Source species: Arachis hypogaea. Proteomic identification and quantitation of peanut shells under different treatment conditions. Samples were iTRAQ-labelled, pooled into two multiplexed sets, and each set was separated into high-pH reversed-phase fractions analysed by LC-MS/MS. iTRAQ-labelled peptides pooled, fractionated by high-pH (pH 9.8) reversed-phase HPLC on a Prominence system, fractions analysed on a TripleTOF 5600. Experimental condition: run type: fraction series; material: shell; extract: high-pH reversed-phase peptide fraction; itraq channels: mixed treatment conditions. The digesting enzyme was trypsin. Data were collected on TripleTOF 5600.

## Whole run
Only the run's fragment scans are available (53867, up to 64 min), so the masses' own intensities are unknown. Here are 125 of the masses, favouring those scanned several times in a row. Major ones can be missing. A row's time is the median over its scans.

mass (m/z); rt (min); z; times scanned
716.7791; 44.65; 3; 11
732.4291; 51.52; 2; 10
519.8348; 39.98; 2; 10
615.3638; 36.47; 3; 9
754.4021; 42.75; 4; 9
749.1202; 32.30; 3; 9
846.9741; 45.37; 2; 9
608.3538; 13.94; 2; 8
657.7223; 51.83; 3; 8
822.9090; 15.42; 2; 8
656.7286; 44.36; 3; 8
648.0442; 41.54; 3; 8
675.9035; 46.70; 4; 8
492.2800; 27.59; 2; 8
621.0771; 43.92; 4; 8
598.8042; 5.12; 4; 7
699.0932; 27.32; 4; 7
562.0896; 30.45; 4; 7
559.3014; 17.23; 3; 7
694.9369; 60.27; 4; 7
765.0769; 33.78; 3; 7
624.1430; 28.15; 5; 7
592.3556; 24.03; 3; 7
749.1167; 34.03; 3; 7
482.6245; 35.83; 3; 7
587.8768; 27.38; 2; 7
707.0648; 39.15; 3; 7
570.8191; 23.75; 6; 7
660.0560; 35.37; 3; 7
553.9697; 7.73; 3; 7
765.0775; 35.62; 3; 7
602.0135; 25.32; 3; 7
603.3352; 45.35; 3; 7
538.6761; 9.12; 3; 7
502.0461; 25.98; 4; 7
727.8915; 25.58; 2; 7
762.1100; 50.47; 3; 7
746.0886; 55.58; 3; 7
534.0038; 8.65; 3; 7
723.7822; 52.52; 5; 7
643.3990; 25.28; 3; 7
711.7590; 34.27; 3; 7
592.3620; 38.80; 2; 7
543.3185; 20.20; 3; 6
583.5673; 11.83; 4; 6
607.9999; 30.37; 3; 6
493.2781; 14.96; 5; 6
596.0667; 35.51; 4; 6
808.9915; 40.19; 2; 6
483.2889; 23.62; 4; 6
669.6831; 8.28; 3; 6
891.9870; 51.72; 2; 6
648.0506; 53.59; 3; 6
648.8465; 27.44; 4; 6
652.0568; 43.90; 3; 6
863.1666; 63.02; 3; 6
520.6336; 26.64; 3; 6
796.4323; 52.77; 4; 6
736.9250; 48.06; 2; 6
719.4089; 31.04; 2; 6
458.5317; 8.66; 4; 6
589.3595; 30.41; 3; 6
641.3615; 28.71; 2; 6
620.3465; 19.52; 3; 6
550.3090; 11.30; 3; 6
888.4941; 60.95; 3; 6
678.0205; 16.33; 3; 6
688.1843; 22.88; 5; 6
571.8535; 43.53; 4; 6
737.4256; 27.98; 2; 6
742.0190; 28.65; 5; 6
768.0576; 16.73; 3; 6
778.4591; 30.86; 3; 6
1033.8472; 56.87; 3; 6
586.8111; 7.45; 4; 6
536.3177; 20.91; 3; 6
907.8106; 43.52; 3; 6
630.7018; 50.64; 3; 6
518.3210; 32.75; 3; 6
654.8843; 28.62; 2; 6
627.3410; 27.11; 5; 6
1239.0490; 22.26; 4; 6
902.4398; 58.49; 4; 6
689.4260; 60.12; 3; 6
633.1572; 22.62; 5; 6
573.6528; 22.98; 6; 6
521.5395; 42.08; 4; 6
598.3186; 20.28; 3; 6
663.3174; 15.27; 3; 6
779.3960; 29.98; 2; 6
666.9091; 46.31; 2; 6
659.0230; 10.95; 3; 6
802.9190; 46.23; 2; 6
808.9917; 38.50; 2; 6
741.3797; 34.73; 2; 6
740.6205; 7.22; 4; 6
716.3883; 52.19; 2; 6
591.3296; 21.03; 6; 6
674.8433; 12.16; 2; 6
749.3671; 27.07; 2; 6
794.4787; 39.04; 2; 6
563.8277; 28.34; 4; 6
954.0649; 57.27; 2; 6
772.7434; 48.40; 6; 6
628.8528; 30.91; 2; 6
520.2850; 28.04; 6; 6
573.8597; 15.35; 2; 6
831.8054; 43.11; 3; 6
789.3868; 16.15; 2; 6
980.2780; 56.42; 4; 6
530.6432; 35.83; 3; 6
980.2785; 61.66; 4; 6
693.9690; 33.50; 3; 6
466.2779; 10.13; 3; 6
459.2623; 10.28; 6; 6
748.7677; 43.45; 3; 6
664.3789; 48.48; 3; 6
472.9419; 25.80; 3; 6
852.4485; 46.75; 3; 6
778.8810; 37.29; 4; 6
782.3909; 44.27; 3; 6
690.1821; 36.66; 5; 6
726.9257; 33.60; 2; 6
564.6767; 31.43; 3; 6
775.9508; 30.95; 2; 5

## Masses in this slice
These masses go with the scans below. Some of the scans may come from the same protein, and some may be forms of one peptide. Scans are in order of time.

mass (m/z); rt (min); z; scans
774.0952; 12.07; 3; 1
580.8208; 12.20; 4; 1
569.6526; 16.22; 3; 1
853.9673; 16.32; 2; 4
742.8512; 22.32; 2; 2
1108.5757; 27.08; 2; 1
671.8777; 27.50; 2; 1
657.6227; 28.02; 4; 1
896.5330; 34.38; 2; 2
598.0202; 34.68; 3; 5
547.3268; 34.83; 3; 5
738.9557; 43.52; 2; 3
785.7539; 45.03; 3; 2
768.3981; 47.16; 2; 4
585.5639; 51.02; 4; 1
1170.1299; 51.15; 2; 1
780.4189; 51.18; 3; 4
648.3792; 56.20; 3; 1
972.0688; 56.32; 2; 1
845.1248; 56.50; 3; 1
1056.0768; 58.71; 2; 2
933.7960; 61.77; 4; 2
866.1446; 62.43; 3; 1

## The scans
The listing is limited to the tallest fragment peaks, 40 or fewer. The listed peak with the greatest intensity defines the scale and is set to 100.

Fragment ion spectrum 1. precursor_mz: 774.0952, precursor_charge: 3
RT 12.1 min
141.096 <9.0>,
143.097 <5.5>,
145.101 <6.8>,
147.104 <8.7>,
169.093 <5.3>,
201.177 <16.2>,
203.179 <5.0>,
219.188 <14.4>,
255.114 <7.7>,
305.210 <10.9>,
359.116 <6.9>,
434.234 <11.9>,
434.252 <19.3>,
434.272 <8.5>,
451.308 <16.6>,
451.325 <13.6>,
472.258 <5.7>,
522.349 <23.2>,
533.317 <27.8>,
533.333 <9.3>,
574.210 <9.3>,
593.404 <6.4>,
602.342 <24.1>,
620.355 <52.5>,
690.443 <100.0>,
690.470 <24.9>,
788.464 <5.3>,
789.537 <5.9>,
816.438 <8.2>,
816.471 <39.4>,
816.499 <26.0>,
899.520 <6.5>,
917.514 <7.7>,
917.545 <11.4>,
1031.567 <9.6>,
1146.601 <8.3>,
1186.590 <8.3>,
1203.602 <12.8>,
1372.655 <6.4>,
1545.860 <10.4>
Match: (itraq8)-EVSPVTNDGADAAVPAAK(itraq8)
How sure: very strong, 99%
Assignments: y4 at 690.443 | b3 at 620.355 | b5 at 816.471 | b2 at 533.317 | b3-H2O at 602.342 | y2 at 522.349 | b1 at 434.252 | y1 at 451.325 | b9 at 1203.602 | cleaved tag at 305.210 | b7 at 1031.567 | b8 at 1146.601 | b9-NH3 at 1186.590 | b6 at 917.514 | internal DGAD at 359.116 | b6-H2O at 899.520 | y3 at 593.404 | b11-NH3 at 1372.655

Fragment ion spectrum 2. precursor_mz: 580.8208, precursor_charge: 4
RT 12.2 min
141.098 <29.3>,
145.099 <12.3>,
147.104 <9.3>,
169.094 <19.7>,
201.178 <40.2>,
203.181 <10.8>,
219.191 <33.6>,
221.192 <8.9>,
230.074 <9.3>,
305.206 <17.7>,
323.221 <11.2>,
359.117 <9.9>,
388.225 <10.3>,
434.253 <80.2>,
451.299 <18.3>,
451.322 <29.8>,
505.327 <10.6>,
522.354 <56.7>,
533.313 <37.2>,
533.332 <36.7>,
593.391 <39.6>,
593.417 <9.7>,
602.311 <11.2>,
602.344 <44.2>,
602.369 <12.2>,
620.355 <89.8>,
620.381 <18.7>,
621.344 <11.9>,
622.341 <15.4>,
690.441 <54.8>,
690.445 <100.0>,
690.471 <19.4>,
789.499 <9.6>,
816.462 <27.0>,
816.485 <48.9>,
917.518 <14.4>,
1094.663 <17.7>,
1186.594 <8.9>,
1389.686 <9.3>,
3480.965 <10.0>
The same neutral mass as scan 1, at another charge and at about the same time. Shared peaks include that scan's b1, b3, b5, b6, y1, y2, y3 and y4.
Match: (itraq8)-EVSPVTNDGADAAVPAAK(itraq8)
How sure: very strong, 99%
Assignments: y4 at 690.445 | b3 at 620.355 | b1 at 434.253 | y2 at 522.354 | b5 at 816.485 | b3-H2O at 602.344 | y3 at 593.391 | b2 at 533.332 | y1 at 451.322 | b6 at 917.518 | a2 at 505.327 | internal DGAD at 359.117 | y5 at 789.499 | b11 at 1389.686 | b9-NH3 at 1186.594

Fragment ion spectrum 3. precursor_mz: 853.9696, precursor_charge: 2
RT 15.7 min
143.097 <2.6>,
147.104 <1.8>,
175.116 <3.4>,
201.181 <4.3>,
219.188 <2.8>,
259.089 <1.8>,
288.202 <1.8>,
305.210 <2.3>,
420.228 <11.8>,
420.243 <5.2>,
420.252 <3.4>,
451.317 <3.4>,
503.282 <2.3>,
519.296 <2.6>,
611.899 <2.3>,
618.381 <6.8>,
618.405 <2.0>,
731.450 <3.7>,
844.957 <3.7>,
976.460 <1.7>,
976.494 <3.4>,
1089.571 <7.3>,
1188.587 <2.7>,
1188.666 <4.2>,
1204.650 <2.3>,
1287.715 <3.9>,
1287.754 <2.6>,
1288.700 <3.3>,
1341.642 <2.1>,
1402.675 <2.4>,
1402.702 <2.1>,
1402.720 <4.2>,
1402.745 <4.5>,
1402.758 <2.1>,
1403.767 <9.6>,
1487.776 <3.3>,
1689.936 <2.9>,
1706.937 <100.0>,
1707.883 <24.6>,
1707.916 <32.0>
Match: (itraq8)-DVVISQEEGISAR
How sure: strong, 90%
Assignments: precursor at 1706.937 | y10 at 1089.571 | b3 at 618.381 | b1 at 420.243 | y12 at 1287.715 | precursor-H2O^2 at 844.957 | b4 at 731.450 | y1 at 175.116 | b8 at 1204.650 | y9 at 976.460

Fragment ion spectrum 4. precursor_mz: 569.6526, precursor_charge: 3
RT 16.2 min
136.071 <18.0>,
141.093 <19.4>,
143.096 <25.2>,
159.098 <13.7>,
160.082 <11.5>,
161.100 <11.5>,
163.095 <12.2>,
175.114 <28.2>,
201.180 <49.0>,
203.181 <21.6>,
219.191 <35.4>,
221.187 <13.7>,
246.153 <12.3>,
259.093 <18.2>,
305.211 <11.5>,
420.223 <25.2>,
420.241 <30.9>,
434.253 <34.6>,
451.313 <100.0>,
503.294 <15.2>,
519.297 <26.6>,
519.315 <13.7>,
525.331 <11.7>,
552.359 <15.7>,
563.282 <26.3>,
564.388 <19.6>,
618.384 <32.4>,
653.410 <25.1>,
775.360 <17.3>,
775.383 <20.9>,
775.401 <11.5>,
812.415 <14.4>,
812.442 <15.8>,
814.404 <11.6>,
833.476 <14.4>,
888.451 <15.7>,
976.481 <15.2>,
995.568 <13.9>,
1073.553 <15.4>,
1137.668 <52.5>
The same neutral mass as scan 3, at another charge. Shared peaks include scan 3's b1, b3 and y9.
Match: (itraq8)-DVVISQEEGISAR
How sure: strong, 90%
Assignments: b3 at 618.384 | b1 at 420.241 | y9 at 976.481 | y5 at 503.294 | b2 at 519.315 | y2 at 246.153

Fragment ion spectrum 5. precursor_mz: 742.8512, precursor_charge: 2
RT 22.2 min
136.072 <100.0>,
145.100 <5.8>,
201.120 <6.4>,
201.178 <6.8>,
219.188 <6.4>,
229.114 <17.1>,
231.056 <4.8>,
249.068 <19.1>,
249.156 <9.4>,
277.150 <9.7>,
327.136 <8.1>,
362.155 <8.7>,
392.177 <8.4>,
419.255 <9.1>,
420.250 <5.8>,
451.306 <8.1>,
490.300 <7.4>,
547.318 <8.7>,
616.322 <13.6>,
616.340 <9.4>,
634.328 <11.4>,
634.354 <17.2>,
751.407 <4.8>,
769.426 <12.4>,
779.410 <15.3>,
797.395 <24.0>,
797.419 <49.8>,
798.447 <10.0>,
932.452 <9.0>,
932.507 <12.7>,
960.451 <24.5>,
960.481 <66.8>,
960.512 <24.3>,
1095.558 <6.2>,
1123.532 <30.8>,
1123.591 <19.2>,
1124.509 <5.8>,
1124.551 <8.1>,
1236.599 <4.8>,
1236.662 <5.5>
Match: (itraq8)-NAGSYYYLDD
How sure: very strong, 99%
Assignments: b6 at 960.481 | b5 at 797.419 | b7 at 1123.532 | y2 at 249.068 | b4 at 634.354 | b5-H2O at 779.410 | b4-H2O at 616.340 | b1 at 419.255 | b3 at 547.318 | y3 at 362.155 | b2 at 490.300 | b8 at 1236.599

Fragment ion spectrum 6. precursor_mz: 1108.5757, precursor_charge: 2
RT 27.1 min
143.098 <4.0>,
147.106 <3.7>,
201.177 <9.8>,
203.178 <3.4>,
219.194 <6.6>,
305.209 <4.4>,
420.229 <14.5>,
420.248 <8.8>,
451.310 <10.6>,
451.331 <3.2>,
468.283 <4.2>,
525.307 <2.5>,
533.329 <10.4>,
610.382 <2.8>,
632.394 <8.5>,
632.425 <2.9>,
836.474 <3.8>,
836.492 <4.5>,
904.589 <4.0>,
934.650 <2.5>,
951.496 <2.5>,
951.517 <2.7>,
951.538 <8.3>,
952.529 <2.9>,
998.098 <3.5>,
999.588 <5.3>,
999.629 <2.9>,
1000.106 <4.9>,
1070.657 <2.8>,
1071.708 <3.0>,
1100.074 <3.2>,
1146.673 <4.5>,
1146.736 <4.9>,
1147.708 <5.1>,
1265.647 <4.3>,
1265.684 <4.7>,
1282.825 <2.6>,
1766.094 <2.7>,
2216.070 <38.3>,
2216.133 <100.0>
Match: (itraq8)-DIVGFN(deam)TYYEEEK(itraq8)
How sure: very weak, 30%
Close rivals: (itraq8)-DIVGFNTYYEEEK(itraq8) via the M+1 peak - very weak, 15%
The extra dalton could be deamidation or an isotope peak.
Assignments (first sequence): precursor at 2216.133 | y1 at 451.310 | b2 at 533.329 | b3 at 632.394 | b5 at 836.474 | b6 at 951.517

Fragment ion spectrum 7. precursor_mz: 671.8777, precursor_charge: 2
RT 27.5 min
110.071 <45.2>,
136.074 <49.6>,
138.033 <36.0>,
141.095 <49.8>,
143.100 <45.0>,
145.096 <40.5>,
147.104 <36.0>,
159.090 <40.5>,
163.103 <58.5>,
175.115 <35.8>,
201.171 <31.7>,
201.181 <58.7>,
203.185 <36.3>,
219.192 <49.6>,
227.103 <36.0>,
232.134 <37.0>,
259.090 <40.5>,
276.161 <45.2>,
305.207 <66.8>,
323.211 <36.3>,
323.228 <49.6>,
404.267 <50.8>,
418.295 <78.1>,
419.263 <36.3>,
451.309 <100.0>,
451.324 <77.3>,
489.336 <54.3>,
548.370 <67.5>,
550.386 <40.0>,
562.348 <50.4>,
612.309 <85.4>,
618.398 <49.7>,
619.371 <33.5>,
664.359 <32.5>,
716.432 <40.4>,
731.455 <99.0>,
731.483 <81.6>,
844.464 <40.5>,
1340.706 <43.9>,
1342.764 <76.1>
Match: (itraq8)-LAELPPGENV
How sure: weak, 40%
Assignments: b4 at 731.455 | y6 at 612.309 | b1 at 418.295 | b2 at 489.336

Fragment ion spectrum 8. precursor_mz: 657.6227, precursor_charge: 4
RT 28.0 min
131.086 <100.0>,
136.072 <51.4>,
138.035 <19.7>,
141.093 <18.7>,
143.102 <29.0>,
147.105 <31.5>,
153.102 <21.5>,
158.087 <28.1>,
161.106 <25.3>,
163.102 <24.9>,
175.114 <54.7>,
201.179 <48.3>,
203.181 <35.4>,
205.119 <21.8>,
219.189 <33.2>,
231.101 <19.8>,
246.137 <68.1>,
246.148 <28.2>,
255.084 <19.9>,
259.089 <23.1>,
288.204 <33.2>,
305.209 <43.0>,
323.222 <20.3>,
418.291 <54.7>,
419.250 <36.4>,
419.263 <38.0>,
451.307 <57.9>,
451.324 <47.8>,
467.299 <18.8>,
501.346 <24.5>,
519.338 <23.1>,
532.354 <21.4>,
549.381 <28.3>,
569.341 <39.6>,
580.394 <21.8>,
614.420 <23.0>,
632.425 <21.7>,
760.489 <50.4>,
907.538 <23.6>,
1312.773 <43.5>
Match: (itraq8)-LTLQFTEDYPNK(itraq8)PPTVR
How sure: strong, 90%
Assignments: b1 at 418.291 | immonium Y at 136.072 | b4 at 760.489 | cleaved tag at 305.209 | y5 at 569.341 | b5 at 907.538 | b2 at 519.338 | b3-H2O at 614.420 | b3 at 632.425

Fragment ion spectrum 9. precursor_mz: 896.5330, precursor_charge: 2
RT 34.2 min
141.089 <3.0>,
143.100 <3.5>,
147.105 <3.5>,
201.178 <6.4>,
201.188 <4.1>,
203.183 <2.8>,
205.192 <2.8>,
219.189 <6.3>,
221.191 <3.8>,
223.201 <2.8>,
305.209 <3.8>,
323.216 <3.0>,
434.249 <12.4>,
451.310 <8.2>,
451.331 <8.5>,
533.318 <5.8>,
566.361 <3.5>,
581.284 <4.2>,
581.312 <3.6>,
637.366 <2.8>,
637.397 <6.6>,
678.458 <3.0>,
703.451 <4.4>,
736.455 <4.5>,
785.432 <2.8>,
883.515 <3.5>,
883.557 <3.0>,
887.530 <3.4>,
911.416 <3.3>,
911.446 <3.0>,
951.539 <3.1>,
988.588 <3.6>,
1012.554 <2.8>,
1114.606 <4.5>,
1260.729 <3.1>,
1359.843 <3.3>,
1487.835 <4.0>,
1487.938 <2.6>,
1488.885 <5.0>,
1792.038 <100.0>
Match: (itraq8)-EVGLTFYLNK(itraq8)
How sure: very strong, 99%
Assignments: precursor at 1792.038 | b1 at 434.249 | y1 at 451.310 | b2 at 533.318 | b7 at 1114.606 | cleaved tag at 305.209 | y5 at 988.588 | precursor-H2O^2 at 887.530 | b6 at 951.539 | y3 at 678.458

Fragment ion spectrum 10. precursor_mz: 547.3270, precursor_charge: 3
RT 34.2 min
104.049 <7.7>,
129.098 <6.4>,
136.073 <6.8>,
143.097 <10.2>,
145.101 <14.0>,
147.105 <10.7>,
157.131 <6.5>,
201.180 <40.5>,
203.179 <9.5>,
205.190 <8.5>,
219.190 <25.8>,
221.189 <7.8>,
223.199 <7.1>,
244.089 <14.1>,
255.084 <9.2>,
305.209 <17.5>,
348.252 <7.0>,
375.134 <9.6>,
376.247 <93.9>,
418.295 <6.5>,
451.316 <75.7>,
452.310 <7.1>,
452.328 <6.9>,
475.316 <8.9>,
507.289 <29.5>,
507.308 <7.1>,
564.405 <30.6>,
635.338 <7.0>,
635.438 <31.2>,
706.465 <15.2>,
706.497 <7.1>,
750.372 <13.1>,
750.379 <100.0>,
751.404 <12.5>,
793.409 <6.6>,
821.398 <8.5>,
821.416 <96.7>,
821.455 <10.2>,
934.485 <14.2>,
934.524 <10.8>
Match: (itraq8)-AMQDALAALK(itraq8)
How sure: very strong, 99%
Assignments: b4 at 750.379 | b5 at 821.416 | b1 at 376.247 | y1 at 451.316 | y3 at 635.438 | y2 at 564.405 | b2 at 507.289 | cleaved tag at 305.209 | y4 at 706.465 | b6 at 934.485 | internal QD at 244.089 | internal MQD at 375.134 | b3 at 635.338 | a1 at 348.252 | a5 at 793.409

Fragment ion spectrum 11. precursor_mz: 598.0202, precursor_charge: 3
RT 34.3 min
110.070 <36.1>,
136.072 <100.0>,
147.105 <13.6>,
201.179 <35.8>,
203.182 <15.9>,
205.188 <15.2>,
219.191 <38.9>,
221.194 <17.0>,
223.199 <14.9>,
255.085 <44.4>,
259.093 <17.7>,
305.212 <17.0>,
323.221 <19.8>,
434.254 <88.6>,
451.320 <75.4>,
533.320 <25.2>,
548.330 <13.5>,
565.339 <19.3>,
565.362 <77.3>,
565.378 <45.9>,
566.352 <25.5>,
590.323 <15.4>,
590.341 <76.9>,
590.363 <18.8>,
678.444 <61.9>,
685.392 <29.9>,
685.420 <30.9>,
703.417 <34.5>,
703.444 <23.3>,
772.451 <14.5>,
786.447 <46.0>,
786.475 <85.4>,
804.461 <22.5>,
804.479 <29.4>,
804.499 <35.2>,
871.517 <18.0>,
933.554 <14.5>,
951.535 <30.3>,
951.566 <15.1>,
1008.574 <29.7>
The same neutral mass as scan 9, in a different charge state and at about the same time. Shared peaks include that scan's b1, b2, b6, y1 and y3.
Match: (itraq8)-EVGLTFYLNK(itraq8)
How sure: very strong, 99%
Assignments: b1 at 434.254 | b5-H2O at 786.475 | y2 at 565.362 | b3 at 590.341 | y1 at 451.320 | y3 at 678.444 | b4 at 703.417 | b4-H2O at 685.420 | b6 at 951.535 | b5 at 804.479 | b2 at 533.320 | cleaved tag at 305.212 | y2-NH3 at 548.330

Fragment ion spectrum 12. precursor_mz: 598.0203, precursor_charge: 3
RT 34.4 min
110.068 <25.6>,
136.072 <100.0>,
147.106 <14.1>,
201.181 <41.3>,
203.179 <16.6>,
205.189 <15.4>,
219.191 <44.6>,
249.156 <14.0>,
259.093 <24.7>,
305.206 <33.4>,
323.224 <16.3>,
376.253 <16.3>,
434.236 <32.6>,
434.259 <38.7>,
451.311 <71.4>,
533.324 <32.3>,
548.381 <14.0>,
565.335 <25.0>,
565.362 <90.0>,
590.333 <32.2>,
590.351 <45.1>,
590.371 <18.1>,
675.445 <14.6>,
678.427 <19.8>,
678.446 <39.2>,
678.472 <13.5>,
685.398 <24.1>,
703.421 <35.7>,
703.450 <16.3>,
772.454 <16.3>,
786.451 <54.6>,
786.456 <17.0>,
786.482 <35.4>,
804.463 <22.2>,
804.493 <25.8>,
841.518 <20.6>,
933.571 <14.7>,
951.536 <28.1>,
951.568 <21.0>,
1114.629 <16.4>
The same precursor as scan 11 and at about the same time. The peaks in common include that scan's b2, b3, b4, b5, b6, y1, y2 and y3.
Match: (itraq8)-EVGLTFYLNK(itraq8)
How sure: very strong, 99%
Assignments: y2 at 565.362 | y1 at 451.311 | b3 at 590.351 | y3 at 678.446 | b1 at 434.259 | b4 at 703.421 | b2 at 533.324 | b6 at 951.536 | b5 at 804.463 | y4 at 841.518 | b5-H2O at 786.456 | b7 at 1114.629

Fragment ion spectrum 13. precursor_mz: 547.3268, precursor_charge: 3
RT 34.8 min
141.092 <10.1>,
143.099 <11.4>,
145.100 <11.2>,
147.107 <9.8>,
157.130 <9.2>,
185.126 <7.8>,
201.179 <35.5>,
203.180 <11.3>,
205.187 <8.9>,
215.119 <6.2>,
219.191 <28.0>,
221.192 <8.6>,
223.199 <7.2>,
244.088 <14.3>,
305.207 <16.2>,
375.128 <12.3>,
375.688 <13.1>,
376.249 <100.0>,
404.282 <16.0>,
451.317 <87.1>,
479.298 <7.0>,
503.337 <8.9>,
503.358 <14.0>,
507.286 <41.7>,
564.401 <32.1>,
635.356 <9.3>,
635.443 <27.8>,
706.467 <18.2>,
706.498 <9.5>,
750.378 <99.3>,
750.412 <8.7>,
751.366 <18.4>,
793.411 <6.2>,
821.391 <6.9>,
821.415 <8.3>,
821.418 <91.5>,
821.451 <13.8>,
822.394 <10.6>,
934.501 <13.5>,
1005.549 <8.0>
The same precursor as scan 10. The peaks in common include scan 10's b2, b4, b5, b6, y1, y2, y3 and y4.
Match: (itraq8)-AMQDALAALK(itraq8)
How sure: very strong, 99%
Assignments: b1 at 376.249 | b4 at 750.378 | y1 at 451.317 | b2 at 507.286 | y2 at 564.401 | y3 at 635.443 | y4 at 706.467 | b6 at 934.501 | b3 at 635.356 | b5 at 821.415 | b7 at 1005.549 | a2 at 479.298

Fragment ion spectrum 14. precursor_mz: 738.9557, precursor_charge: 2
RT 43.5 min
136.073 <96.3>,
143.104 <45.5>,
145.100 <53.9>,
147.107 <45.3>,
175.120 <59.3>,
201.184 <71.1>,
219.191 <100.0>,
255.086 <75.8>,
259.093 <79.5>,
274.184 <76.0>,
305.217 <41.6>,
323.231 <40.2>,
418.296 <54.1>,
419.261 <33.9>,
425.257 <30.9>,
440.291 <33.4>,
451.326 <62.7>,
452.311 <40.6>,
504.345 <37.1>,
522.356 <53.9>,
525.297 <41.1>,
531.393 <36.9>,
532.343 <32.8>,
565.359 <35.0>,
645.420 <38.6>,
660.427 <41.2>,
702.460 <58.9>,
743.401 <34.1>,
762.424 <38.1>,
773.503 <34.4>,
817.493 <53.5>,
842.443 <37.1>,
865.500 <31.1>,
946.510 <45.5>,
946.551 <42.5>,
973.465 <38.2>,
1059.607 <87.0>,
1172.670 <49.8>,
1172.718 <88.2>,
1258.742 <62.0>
Match: (itraq8)-LLELSITEVR
How sure: very strong, 99%
Assignments: y9 at 1059.607 | y2 at 274.184 | y1 at 175.120 | b1 at 418.296 | y7 at 817.493 | y8 at 946.510 | b3 at 660.427 | b4 at 773.503

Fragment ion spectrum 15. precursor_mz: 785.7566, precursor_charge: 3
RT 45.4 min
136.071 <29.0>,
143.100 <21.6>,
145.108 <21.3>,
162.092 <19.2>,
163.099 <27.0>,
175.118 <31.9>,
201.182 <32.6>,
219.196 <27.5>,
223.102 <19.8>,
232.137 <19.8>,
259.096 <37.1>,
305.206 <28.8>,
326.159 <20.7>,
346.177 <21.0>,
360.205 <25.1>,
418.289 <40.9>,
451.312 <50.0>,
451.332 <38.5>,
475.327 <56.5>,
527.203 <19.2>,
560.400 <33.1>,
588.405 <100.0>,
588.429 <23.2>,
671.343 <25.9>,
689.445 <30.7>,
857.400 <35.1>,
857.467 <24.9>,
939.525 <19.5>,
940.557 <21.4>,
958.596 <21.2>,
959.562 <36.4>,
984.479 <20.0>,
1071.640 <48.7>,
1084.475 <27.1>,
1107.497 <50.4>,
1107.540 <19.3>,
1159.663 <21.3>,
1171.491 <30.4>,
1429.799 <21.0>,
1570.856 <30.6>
Match: (itraq8)-LGLPDTGLISYGEM(ox)LDQGR
How sure: very strong, 99%
Assignments: b3 at 588.405 | b2 at 475.327 | b8 at 1071.640 | b1 at 418.289 | a3 at 560.400 | y1 at 175.118 | y10 at 1171.491 | y9 at 1084.475 | y3 at 360.205 | b7-H2O at 940.557 | y2 at 232.137

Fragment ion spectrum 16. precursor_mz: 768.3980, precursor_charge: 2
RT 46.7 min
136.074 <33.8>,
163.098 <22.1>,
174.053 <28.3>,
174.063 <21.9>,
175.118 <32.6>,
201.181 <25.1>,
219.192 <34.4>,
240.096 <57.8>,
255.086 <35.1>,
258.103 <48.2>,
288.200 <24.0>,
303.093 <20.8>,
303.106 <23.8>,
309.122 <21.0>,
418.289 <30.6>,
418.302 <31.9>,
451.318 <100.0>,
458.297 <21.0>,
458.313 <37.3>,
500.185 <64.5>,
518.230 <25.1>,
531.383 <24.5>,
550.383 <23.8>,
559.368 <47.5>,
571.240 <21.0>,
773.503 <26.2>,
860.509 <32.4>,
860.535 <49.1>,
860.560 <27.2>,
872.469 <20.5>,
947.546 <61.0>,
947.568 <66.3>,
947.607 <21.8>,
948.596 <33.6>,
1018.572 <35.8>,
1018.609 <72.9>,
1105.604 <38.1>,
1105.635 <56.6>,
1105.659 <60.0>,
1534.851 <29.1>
Match: (ac)-MEQSASSTLTGLLR
How sure: very strong, 99%
Assignments: b4-H2O at 500.185 | y9 at 947.546 | y11 at 1105.635 | y4 at 458.313 | y10 at 1018.572 | y1 at 175.118 | y8 at 860.509 | y2 at 288.200 | b2 at 303.106

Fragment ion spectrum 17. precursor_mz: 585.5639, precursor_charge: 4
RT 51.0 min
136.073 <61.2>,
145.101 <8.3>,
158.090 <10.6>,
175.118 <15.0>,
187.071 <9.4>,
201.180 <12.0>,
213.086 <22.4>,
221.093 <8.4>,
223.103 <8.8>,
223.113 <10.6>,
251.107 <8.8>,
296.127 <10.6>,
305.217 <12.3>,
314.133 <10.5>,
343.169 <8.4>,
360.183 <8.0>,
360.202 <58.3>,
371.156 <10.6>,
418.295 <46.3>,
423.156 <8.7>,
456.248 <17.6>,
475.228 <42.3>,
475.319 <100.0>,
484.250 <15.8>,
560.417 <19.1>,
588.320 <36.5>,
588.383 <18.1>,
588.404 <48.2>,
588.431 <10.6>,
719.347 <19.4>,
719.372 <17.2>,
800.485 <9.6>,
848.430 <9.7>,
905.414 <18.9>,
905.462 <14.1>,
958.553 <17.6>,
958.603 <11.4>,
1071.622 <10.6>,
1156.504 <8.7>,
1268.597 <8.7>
Compared with scan 15, this peptide measures about 16.02 Da lighter. Recurring here: scan 15's b1, b2, b3, b8, y1 and y3.
Match: (itraq8)-LGLPDTGLISYGEMLDQGR
How sure: very strong, 99%
Assignments: b2 at 475.319 | y3 at 360.202 | b3 at 588.404 | b1 at 418.295 | y4 at 475.228 | y5 at 588.320 | internal PD at 213.086 | y6 at 719.347 | a3 at 560.417 | y8 at 905.414 | b7 at 958.553 | y1 at 175.118 | b8 at 1071.622 | y1-NH3 at 158.090 | internal PDT-H2O at 296.127 | internal PDTG at 371.156 | internal PDT at 314.133 | b5 at 800.485 | internal GE at 187.071 | y11 at 1268.597 | y3-NH3 at 343.169 | internal YG at 221.093 | y6^2 at 360.183

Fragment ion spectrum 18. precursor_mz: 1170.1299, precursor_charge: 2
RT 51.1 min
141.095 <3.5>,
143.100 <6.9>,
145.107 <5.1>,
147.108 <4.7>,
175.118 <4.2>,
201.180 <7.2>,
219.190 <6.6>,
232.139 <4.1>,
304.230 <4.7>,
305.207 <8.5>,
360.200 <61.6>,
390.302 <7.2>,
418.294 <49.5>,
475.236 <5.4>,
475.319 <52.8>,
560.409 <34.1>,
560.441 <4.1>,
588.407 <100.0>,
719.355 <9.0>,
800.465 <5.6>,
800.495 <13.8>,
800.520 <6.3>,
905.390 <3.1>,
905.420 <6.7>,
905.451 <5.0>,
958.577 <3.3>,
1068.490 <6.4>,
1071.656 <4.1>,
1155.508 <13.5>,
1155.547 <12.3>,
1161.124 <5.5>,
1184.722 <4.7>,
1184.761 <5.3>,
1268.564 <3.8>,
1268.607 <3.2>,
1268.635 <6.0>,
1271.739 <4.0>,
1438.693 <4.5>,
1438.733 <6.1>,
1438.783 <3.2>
The same neutral mass as scan 17, at another charge and at about the same time. Shared peaks include scan 17's b2, b3, b5, y1, y3, y6, y8 and y11.
Match: (itraq8)-LGLPDTGLISYGEMLDQGR
How sure: very strong, 99%
Assignments: b3 at 588.407 | y3 at 360.200 | b2 at 475.319 | b1 at 418.294 | a3 at 560.409 | b5 at 800.495 | y10 at 1155.508 | y6 at 719.355 | a1 at 390.302 | y8 at 905.420 | y9 at 1068.490 | precursor-H2O^2 at 1161.124 | b9 at 1184.722 | y13 at 1438.693 | y1 at 175.118 | b8 at 1071.656 | y2 at 232.139 | b10 at 1271.739 | y11 at 1268.607

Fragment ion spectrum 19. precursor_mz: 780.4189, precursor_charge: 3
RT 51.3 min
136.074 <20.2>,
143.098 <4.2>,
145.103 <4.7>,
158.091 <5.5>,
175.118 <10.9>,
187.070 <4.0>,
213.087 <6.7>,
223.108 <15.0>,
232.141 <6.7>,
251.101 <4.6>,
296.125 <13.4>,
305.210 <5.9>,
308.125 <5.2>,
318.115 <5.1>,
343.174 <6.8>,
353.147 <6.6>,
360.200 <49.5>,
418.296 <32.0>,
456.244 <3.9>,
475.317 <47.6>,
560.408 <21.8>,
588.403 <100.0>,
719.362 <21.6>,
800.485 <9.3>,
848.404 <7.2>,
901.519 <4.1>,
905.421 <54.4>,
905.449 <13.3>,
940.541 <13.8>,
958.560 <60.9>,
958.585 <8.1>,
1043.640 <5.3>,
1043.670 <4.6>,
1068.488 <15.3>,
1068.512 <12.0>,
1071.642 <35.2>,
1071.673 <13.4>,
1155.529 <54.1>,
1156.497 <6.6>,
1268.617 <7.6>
The same neutral mass as scan 17, in a different charge state and at about the same time. The peaks in common include scan 17's b5, b7, b8, y1, y3, y6, y8 and y11.
Match: (itraq8)-LGLPDTGLISYGEMLDQGR
How sure: very strong, 99%
Assignments: b3 at 588.403 | b7 at 958.560 | y8 at 905.421 | y10 at 1155.529 | y3 at 360.200 | b2 at 475.317 | b8 at 1071.642 | b1 at 418.296 | a3 at 560.408 | y6 at 719.362 | immonium Y at 136.074 | y9 at 1068.488 | b7-H2O at 940.541 | y1 at 175.118 | b5 at 800.485 | y11 at 1268.617 | y7 at 848.404 | y3-NH3 at 343.174 | y2 at 232.141 | internal PD at 213.087 | y1-NH3 at 158.091 | a8 at 1043.640 | internal SYG at 308.125 | internal GEM at 318.115 | b6 at 901.519

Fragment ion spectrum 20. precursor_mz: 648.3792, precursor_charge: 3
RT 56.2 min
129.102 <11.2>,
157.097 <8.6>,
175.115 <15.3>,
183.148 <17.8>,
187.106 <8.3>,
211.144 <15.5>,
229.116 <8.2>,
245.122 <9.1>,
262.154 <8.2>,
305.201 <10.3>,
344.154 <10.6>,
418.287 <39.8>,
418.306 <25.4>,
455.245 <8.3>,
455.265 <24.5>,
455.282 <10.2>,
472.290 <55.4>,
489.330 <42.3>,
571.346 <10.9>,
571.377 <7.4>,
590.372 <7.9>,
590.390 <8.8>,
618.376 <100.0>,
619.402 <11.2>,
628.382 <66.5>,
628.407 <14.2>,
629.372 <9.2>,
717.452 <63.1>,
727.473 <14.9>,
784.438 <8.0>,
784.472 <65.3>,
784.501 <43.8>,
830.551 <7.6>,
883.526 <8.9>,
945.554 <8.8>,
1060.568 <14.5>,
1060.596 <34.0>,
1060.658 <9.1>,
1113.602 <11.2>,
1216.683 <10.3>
Match: (itraq8)-LAEVLDDVGVGVPLSR
How sure: very strong, 99%
Assignments: b3 at 618.376 | y6 at 628.382 | y8 at 784.472 | b4 at 717.452 | y4 at 472.290 | b2 at 489.330 | b7 at 1060.596 | b1 at 418.306 | y4-NH3 at 455.265 | internal PL at 211.144 | internal VG-CO at 129.102 | y11 at 1113.602 | y5 at 571.346 | b9 at 1216.683 | y2-NH3 at 245.122 | y9 at 883.526 | b6 at 945.554 | a3 at 590.390 | internal VG at 157.097 | y2 at 262.154

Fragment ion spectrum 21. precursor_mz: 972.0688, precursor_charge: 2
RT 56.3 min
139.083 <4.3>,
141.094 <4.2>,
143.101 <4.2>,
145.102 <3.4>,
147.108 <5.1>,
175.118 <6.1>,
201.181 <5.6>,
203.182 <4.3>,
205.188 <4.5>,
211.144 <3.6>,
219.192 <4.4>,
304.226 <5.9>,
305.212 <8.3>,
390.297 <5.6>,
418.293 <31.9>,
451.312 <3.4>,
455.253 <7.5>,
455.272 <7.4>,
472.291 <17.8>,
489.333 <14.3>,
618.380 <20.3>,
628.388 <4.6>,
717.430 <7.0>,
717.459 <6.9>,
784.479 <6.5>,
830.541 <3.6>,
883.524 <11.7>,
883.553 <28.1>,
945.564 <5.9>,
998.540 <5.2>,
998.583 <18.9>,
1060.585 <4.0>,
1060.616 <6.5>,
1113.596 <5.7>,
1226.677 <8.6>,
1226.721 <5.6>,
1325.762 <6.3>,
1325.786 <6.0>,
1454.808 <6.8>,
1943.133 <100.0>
The same neutral mass as scan 20, at another charge and at about the same time. Shared peaks include that scan's b4, b6, b7, y4, y6, y8, y9 and y11.
Match: (itraq8)-LAEVLDDVGVGVPLSR
How sure: very strong, 99%
Assignments: precursor at 1943.133 | b1 at 418.293 | b3 at 618.380 | y10 at 998.583 | y4 at 472.291 | b2 at 489.333 | y9 at 883.524 | y12 at 1226.677 | cleaved tag at 305.212 | y4-NH3 at 455.253 | b4 at 717.459 | y14 at 1454.808 | y8 at 784.479 | y13 at 1325.762 | y1 at 175.118 | b6 at 945.564 | y11 at 1113.596 | a1 at 390.297 | y6 at 628.388 | b7 at 1060.585 | b5 at 830.541 | internal PL at 211.144

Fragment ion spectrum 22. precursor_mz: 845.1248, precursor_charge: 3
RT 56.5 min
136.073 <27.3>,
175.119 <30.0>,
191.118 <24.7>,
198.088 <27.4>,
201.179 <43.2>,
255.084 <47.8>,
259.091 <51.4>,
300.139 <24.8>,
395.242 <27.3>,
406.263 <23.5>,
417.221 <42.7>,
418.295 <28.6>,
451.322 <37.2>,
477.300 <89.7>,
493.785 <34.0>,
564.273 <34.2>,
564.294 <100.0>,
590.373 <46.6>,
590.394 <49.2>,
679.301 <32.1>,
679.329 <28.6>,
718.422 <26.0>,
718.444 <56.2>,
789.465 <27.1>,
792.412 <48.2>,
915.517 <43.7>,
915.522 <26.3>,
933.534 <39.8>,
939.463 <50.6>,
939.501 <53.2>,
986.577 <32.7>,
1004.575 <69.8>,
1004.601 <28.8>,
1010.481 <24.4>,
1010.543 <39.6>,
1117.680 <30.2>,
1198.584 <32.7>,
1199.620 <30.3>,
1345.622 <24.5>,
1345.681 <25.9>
Match: (itraq8)-TAIQAGSALAFTSAFIDFGGQR
How sure: very strong, 99%
Assignments: y5 at 564.294 | b2 at 477.300 | b8 at 1004.575 | b4 at 718.444 | y8 at 939.463 | y7 at 792.412 | b3 at 590.373 | y4 at 417.221 | b7 at 933.534 | y11 at 1198.584 | y1 at 175.119 | y6 at 679.329 | b5 at 789.465 | b7-H2O at 915.522 | b1 at 406.263

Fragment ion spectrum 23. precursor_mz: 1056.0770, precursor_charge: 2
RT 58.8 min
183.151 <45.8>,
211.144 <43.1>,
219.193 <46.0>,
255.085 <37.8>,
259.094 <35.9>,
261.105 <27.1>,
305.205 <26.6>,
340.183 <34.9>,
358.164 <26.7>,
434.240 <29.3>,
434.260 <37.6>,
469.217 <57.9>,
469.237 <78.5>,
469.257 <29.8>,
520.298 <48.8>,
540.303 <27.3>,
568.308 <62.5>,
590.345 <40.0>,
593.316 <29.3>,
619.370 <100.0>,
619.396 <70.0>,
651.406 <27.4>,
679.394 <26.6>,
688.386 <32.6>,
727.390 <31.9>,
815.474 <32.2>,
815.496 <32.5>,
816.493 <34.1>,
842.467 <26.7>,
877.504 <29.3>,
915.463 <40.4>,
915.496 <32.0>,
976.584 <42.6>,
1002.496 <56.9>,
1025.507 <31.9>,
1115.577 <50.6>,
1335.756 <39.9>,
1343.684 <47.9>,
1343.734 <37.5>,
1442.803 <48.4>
Match: (itraq8)-EGVHNFFVTFIEVLR
How sure: strong, 90%
Assignments: y8 at 976.584 | b3 at 590.345 | b1 at 434.260 | b4 at 727.390 | y7 at 877.504

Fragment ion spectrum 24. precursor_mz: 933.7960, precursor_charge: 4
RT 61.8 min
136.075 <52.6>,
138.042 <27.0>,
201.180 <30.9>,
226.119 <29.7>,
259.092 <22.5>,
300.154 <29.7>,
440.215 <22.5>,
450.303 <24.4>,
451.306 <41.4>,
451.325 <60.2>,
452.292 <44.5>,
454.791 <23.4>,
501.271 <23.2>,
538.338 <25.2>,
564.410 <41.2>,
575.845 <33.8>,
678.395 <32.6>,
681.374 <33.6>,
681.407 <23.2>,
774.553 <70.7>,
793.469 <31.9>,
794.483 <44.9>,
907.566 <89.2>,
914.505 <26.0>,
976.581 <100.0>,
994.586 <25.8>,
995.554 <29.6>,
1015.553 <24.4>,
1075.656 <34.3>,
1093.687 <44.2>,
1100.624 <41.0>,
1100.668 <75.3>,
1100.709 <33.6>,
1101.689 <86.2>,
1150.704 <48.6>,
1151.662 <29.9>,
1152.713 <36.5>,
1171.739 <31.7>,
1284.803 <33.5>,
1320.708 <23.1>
Match: (itraq8)-FTQILSVGIGGSALGPQFVAEALAPDNPLLK(itraq8)
How sure: strong, 90%
Assignments: b6-H2O at 976.581 | b5 at 907.566 | y7 at 1100.668 | y4 at 774.553 | y1 at 451.325 | b8 at 1150.704 | b4 at 794.483 | b1 at 452.292 | y2 at 564.410 | b7-H2O at 1075.656 | y9 at 1284.803 | b6 at 994.586 | b3 at 681.407

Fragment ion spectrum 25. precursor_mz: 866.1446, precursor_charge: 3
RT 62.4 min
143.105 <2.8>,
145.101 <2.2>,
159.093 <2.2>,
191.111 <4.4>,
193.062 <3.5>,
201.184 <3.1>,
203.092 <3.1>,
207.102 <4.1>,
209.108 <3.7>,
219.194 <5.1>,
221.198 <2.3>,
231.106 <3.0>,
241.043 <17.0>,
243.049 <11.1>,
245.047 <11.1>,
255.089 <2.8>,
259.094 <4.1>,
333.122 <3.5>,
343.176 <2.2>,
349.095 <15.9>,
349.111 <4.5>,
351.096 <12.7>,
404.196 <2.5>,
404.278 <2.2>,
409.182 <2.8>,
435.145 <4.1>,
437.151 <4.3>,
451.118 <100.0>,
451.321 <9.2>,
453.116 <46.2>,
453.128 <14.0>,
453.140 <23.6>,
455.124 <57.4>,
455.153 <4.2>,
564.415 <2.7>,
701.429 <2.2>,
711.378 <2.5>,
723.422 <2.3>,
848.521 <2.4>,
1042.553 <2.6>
Match: no peptide assigned

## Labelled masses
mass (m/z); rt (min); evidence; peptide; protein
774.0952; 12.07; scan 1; (itraq8)-EVSPVTNDGADAAVPAAK(itraq8); Glucose-6-phosphate isomerase (A0A445BTQ1)
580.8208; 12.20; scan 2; (itraq8)-EVSPVTNDGADAAVPAAK(itraq8); Glucose-6-phosphate isomerase (A0A445BTQ1)
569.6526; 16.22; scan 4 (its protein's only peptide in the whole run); (itraq8)-DVVISQEEGISAR; Alpha/beta hydrolase fold-3 domain-containing protein (A0A445B6W4) (rests on one peptide)
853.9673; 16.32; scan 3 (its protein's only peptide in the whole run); (itraq8)-DVVISQEEGISAR; Alpha/beta hydrolase fold-3 domain-containing protein (A0A445B6W4) (rests on one peptide)
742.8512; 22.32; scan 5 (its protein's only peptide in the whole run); (itraq8)-NAGSYYYLDD; ABC transporter E family member (A0A444WV33) (rests on one peptide)
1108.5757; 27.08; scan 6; (itraq8)-DIVGFN(deam)TYYEEEK(itraq8) (only a guess); Uncharacterized protein (A0A445D9V5), if the peptide is right
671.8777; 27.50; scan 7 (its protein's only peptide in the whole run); (itraq8)-LAELPPGENV (only a guess); DUF760 domain-containing protein (A0A445BRM7), if the peptide is right (rests on one peptide)
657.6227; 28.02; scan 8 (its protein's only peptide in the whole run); (itraq8)-LTLQFTEDYPNK(itraq8)PPTVR; UBC core domain-containing protein (A0A445AZW7) (rests on one peptide)
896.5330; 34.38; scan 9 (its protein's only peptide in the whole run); (itraq8)-EVGLTFYLNK(itraq8); Stilbene synthase 1 (P20178) (rests on one peptide)
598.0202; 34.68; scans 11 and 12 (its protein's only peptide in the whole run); (itraq8)-EVGLTFYLNK(itraq8); Stilbene synthase 1 (P20178) (rests on one peptide)
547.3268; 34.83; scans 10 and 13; (itraq8)-AMQDALAALK(itraq8); Uncharacterized protein (A0A445D9V5)
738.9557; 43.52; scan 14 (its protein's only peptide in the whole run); (itraq8)-LLELSITEVR; Acyl-CoA-binding domain-containing protein (A0A444XRI9) (rests on one peptide)
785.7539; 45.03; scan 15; (itraq8)-LGLPDTGLISYGEM(ox)LDQGR; Uncharacterized protein (A0A445D9V5)
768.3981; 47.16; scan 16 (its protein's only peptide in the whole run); (ac)-MEQSASSTLTGLLR; Oxalate--CoA ligase (A0A445CZ64) (rests on one peptide)
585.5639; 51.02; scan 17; (itraq8)-LGLPDTGLISYGEMLDQGR; Uncharacterized protein (A0A445D9V5)
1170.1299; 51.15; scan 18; (itraq8)-LGLPDTGLISYGEMLDQGR; Uncharacterized protein (A0A445D9V5)
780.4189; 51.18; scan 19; (itraq8)-LGLPDTGLISYGEMLDQGR; Uncharacterized protein (A0A445D9V5)
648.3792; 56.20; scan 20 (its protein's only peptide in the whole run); (itraq8)-LAEVLDDVGVGVPLSR; C2 domain-containing protein (A0A445CZ41) (rests on one peptide)
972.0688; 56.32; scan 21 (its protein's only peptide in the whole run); (itraq8)-LAEVLDDVGVGVPLSR; C2 domain-containing protein (A0A445CZ41) (rests on one peptide)
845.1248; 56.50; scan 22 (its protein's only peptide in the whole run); (itraq8)-TAIQAGSALAFTSAFIDFGGQR; Uncharacterized protein (A0A444YHD0) (rests on one peptide)
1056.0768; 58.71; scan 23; (itraq8)-EGVHNFFVTFIEVLR; Glucose-6-phosphate isomerase (A0A445BTQ1)
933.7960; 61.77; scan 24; (itraq8)-FTQILSVGIGGSALGPQFVAEALAPDNPLLK(itraq8); Glucose-6-phosphate isomerase (A0A445BTQ1)
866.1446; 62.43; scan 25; unassigned; -

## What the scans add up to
- Scans 1, 2, 23 and 24: 3 peptides of Glucose-6-phosphate isomerase (Ahy_A08g038524, A0A445BTQ1). These scans cover residues 590-607, 732-762 and 977-991 of its 1161 residues.
- Scans 10, 13, 15, 17, 18 and 19: 2 peptides of Uncharacterized protein (Ahy_A04g017068, A0A445D9V5). These scans cover residues 135-153 and 330-339 of its 446 residues. Scan 6 may belong here too.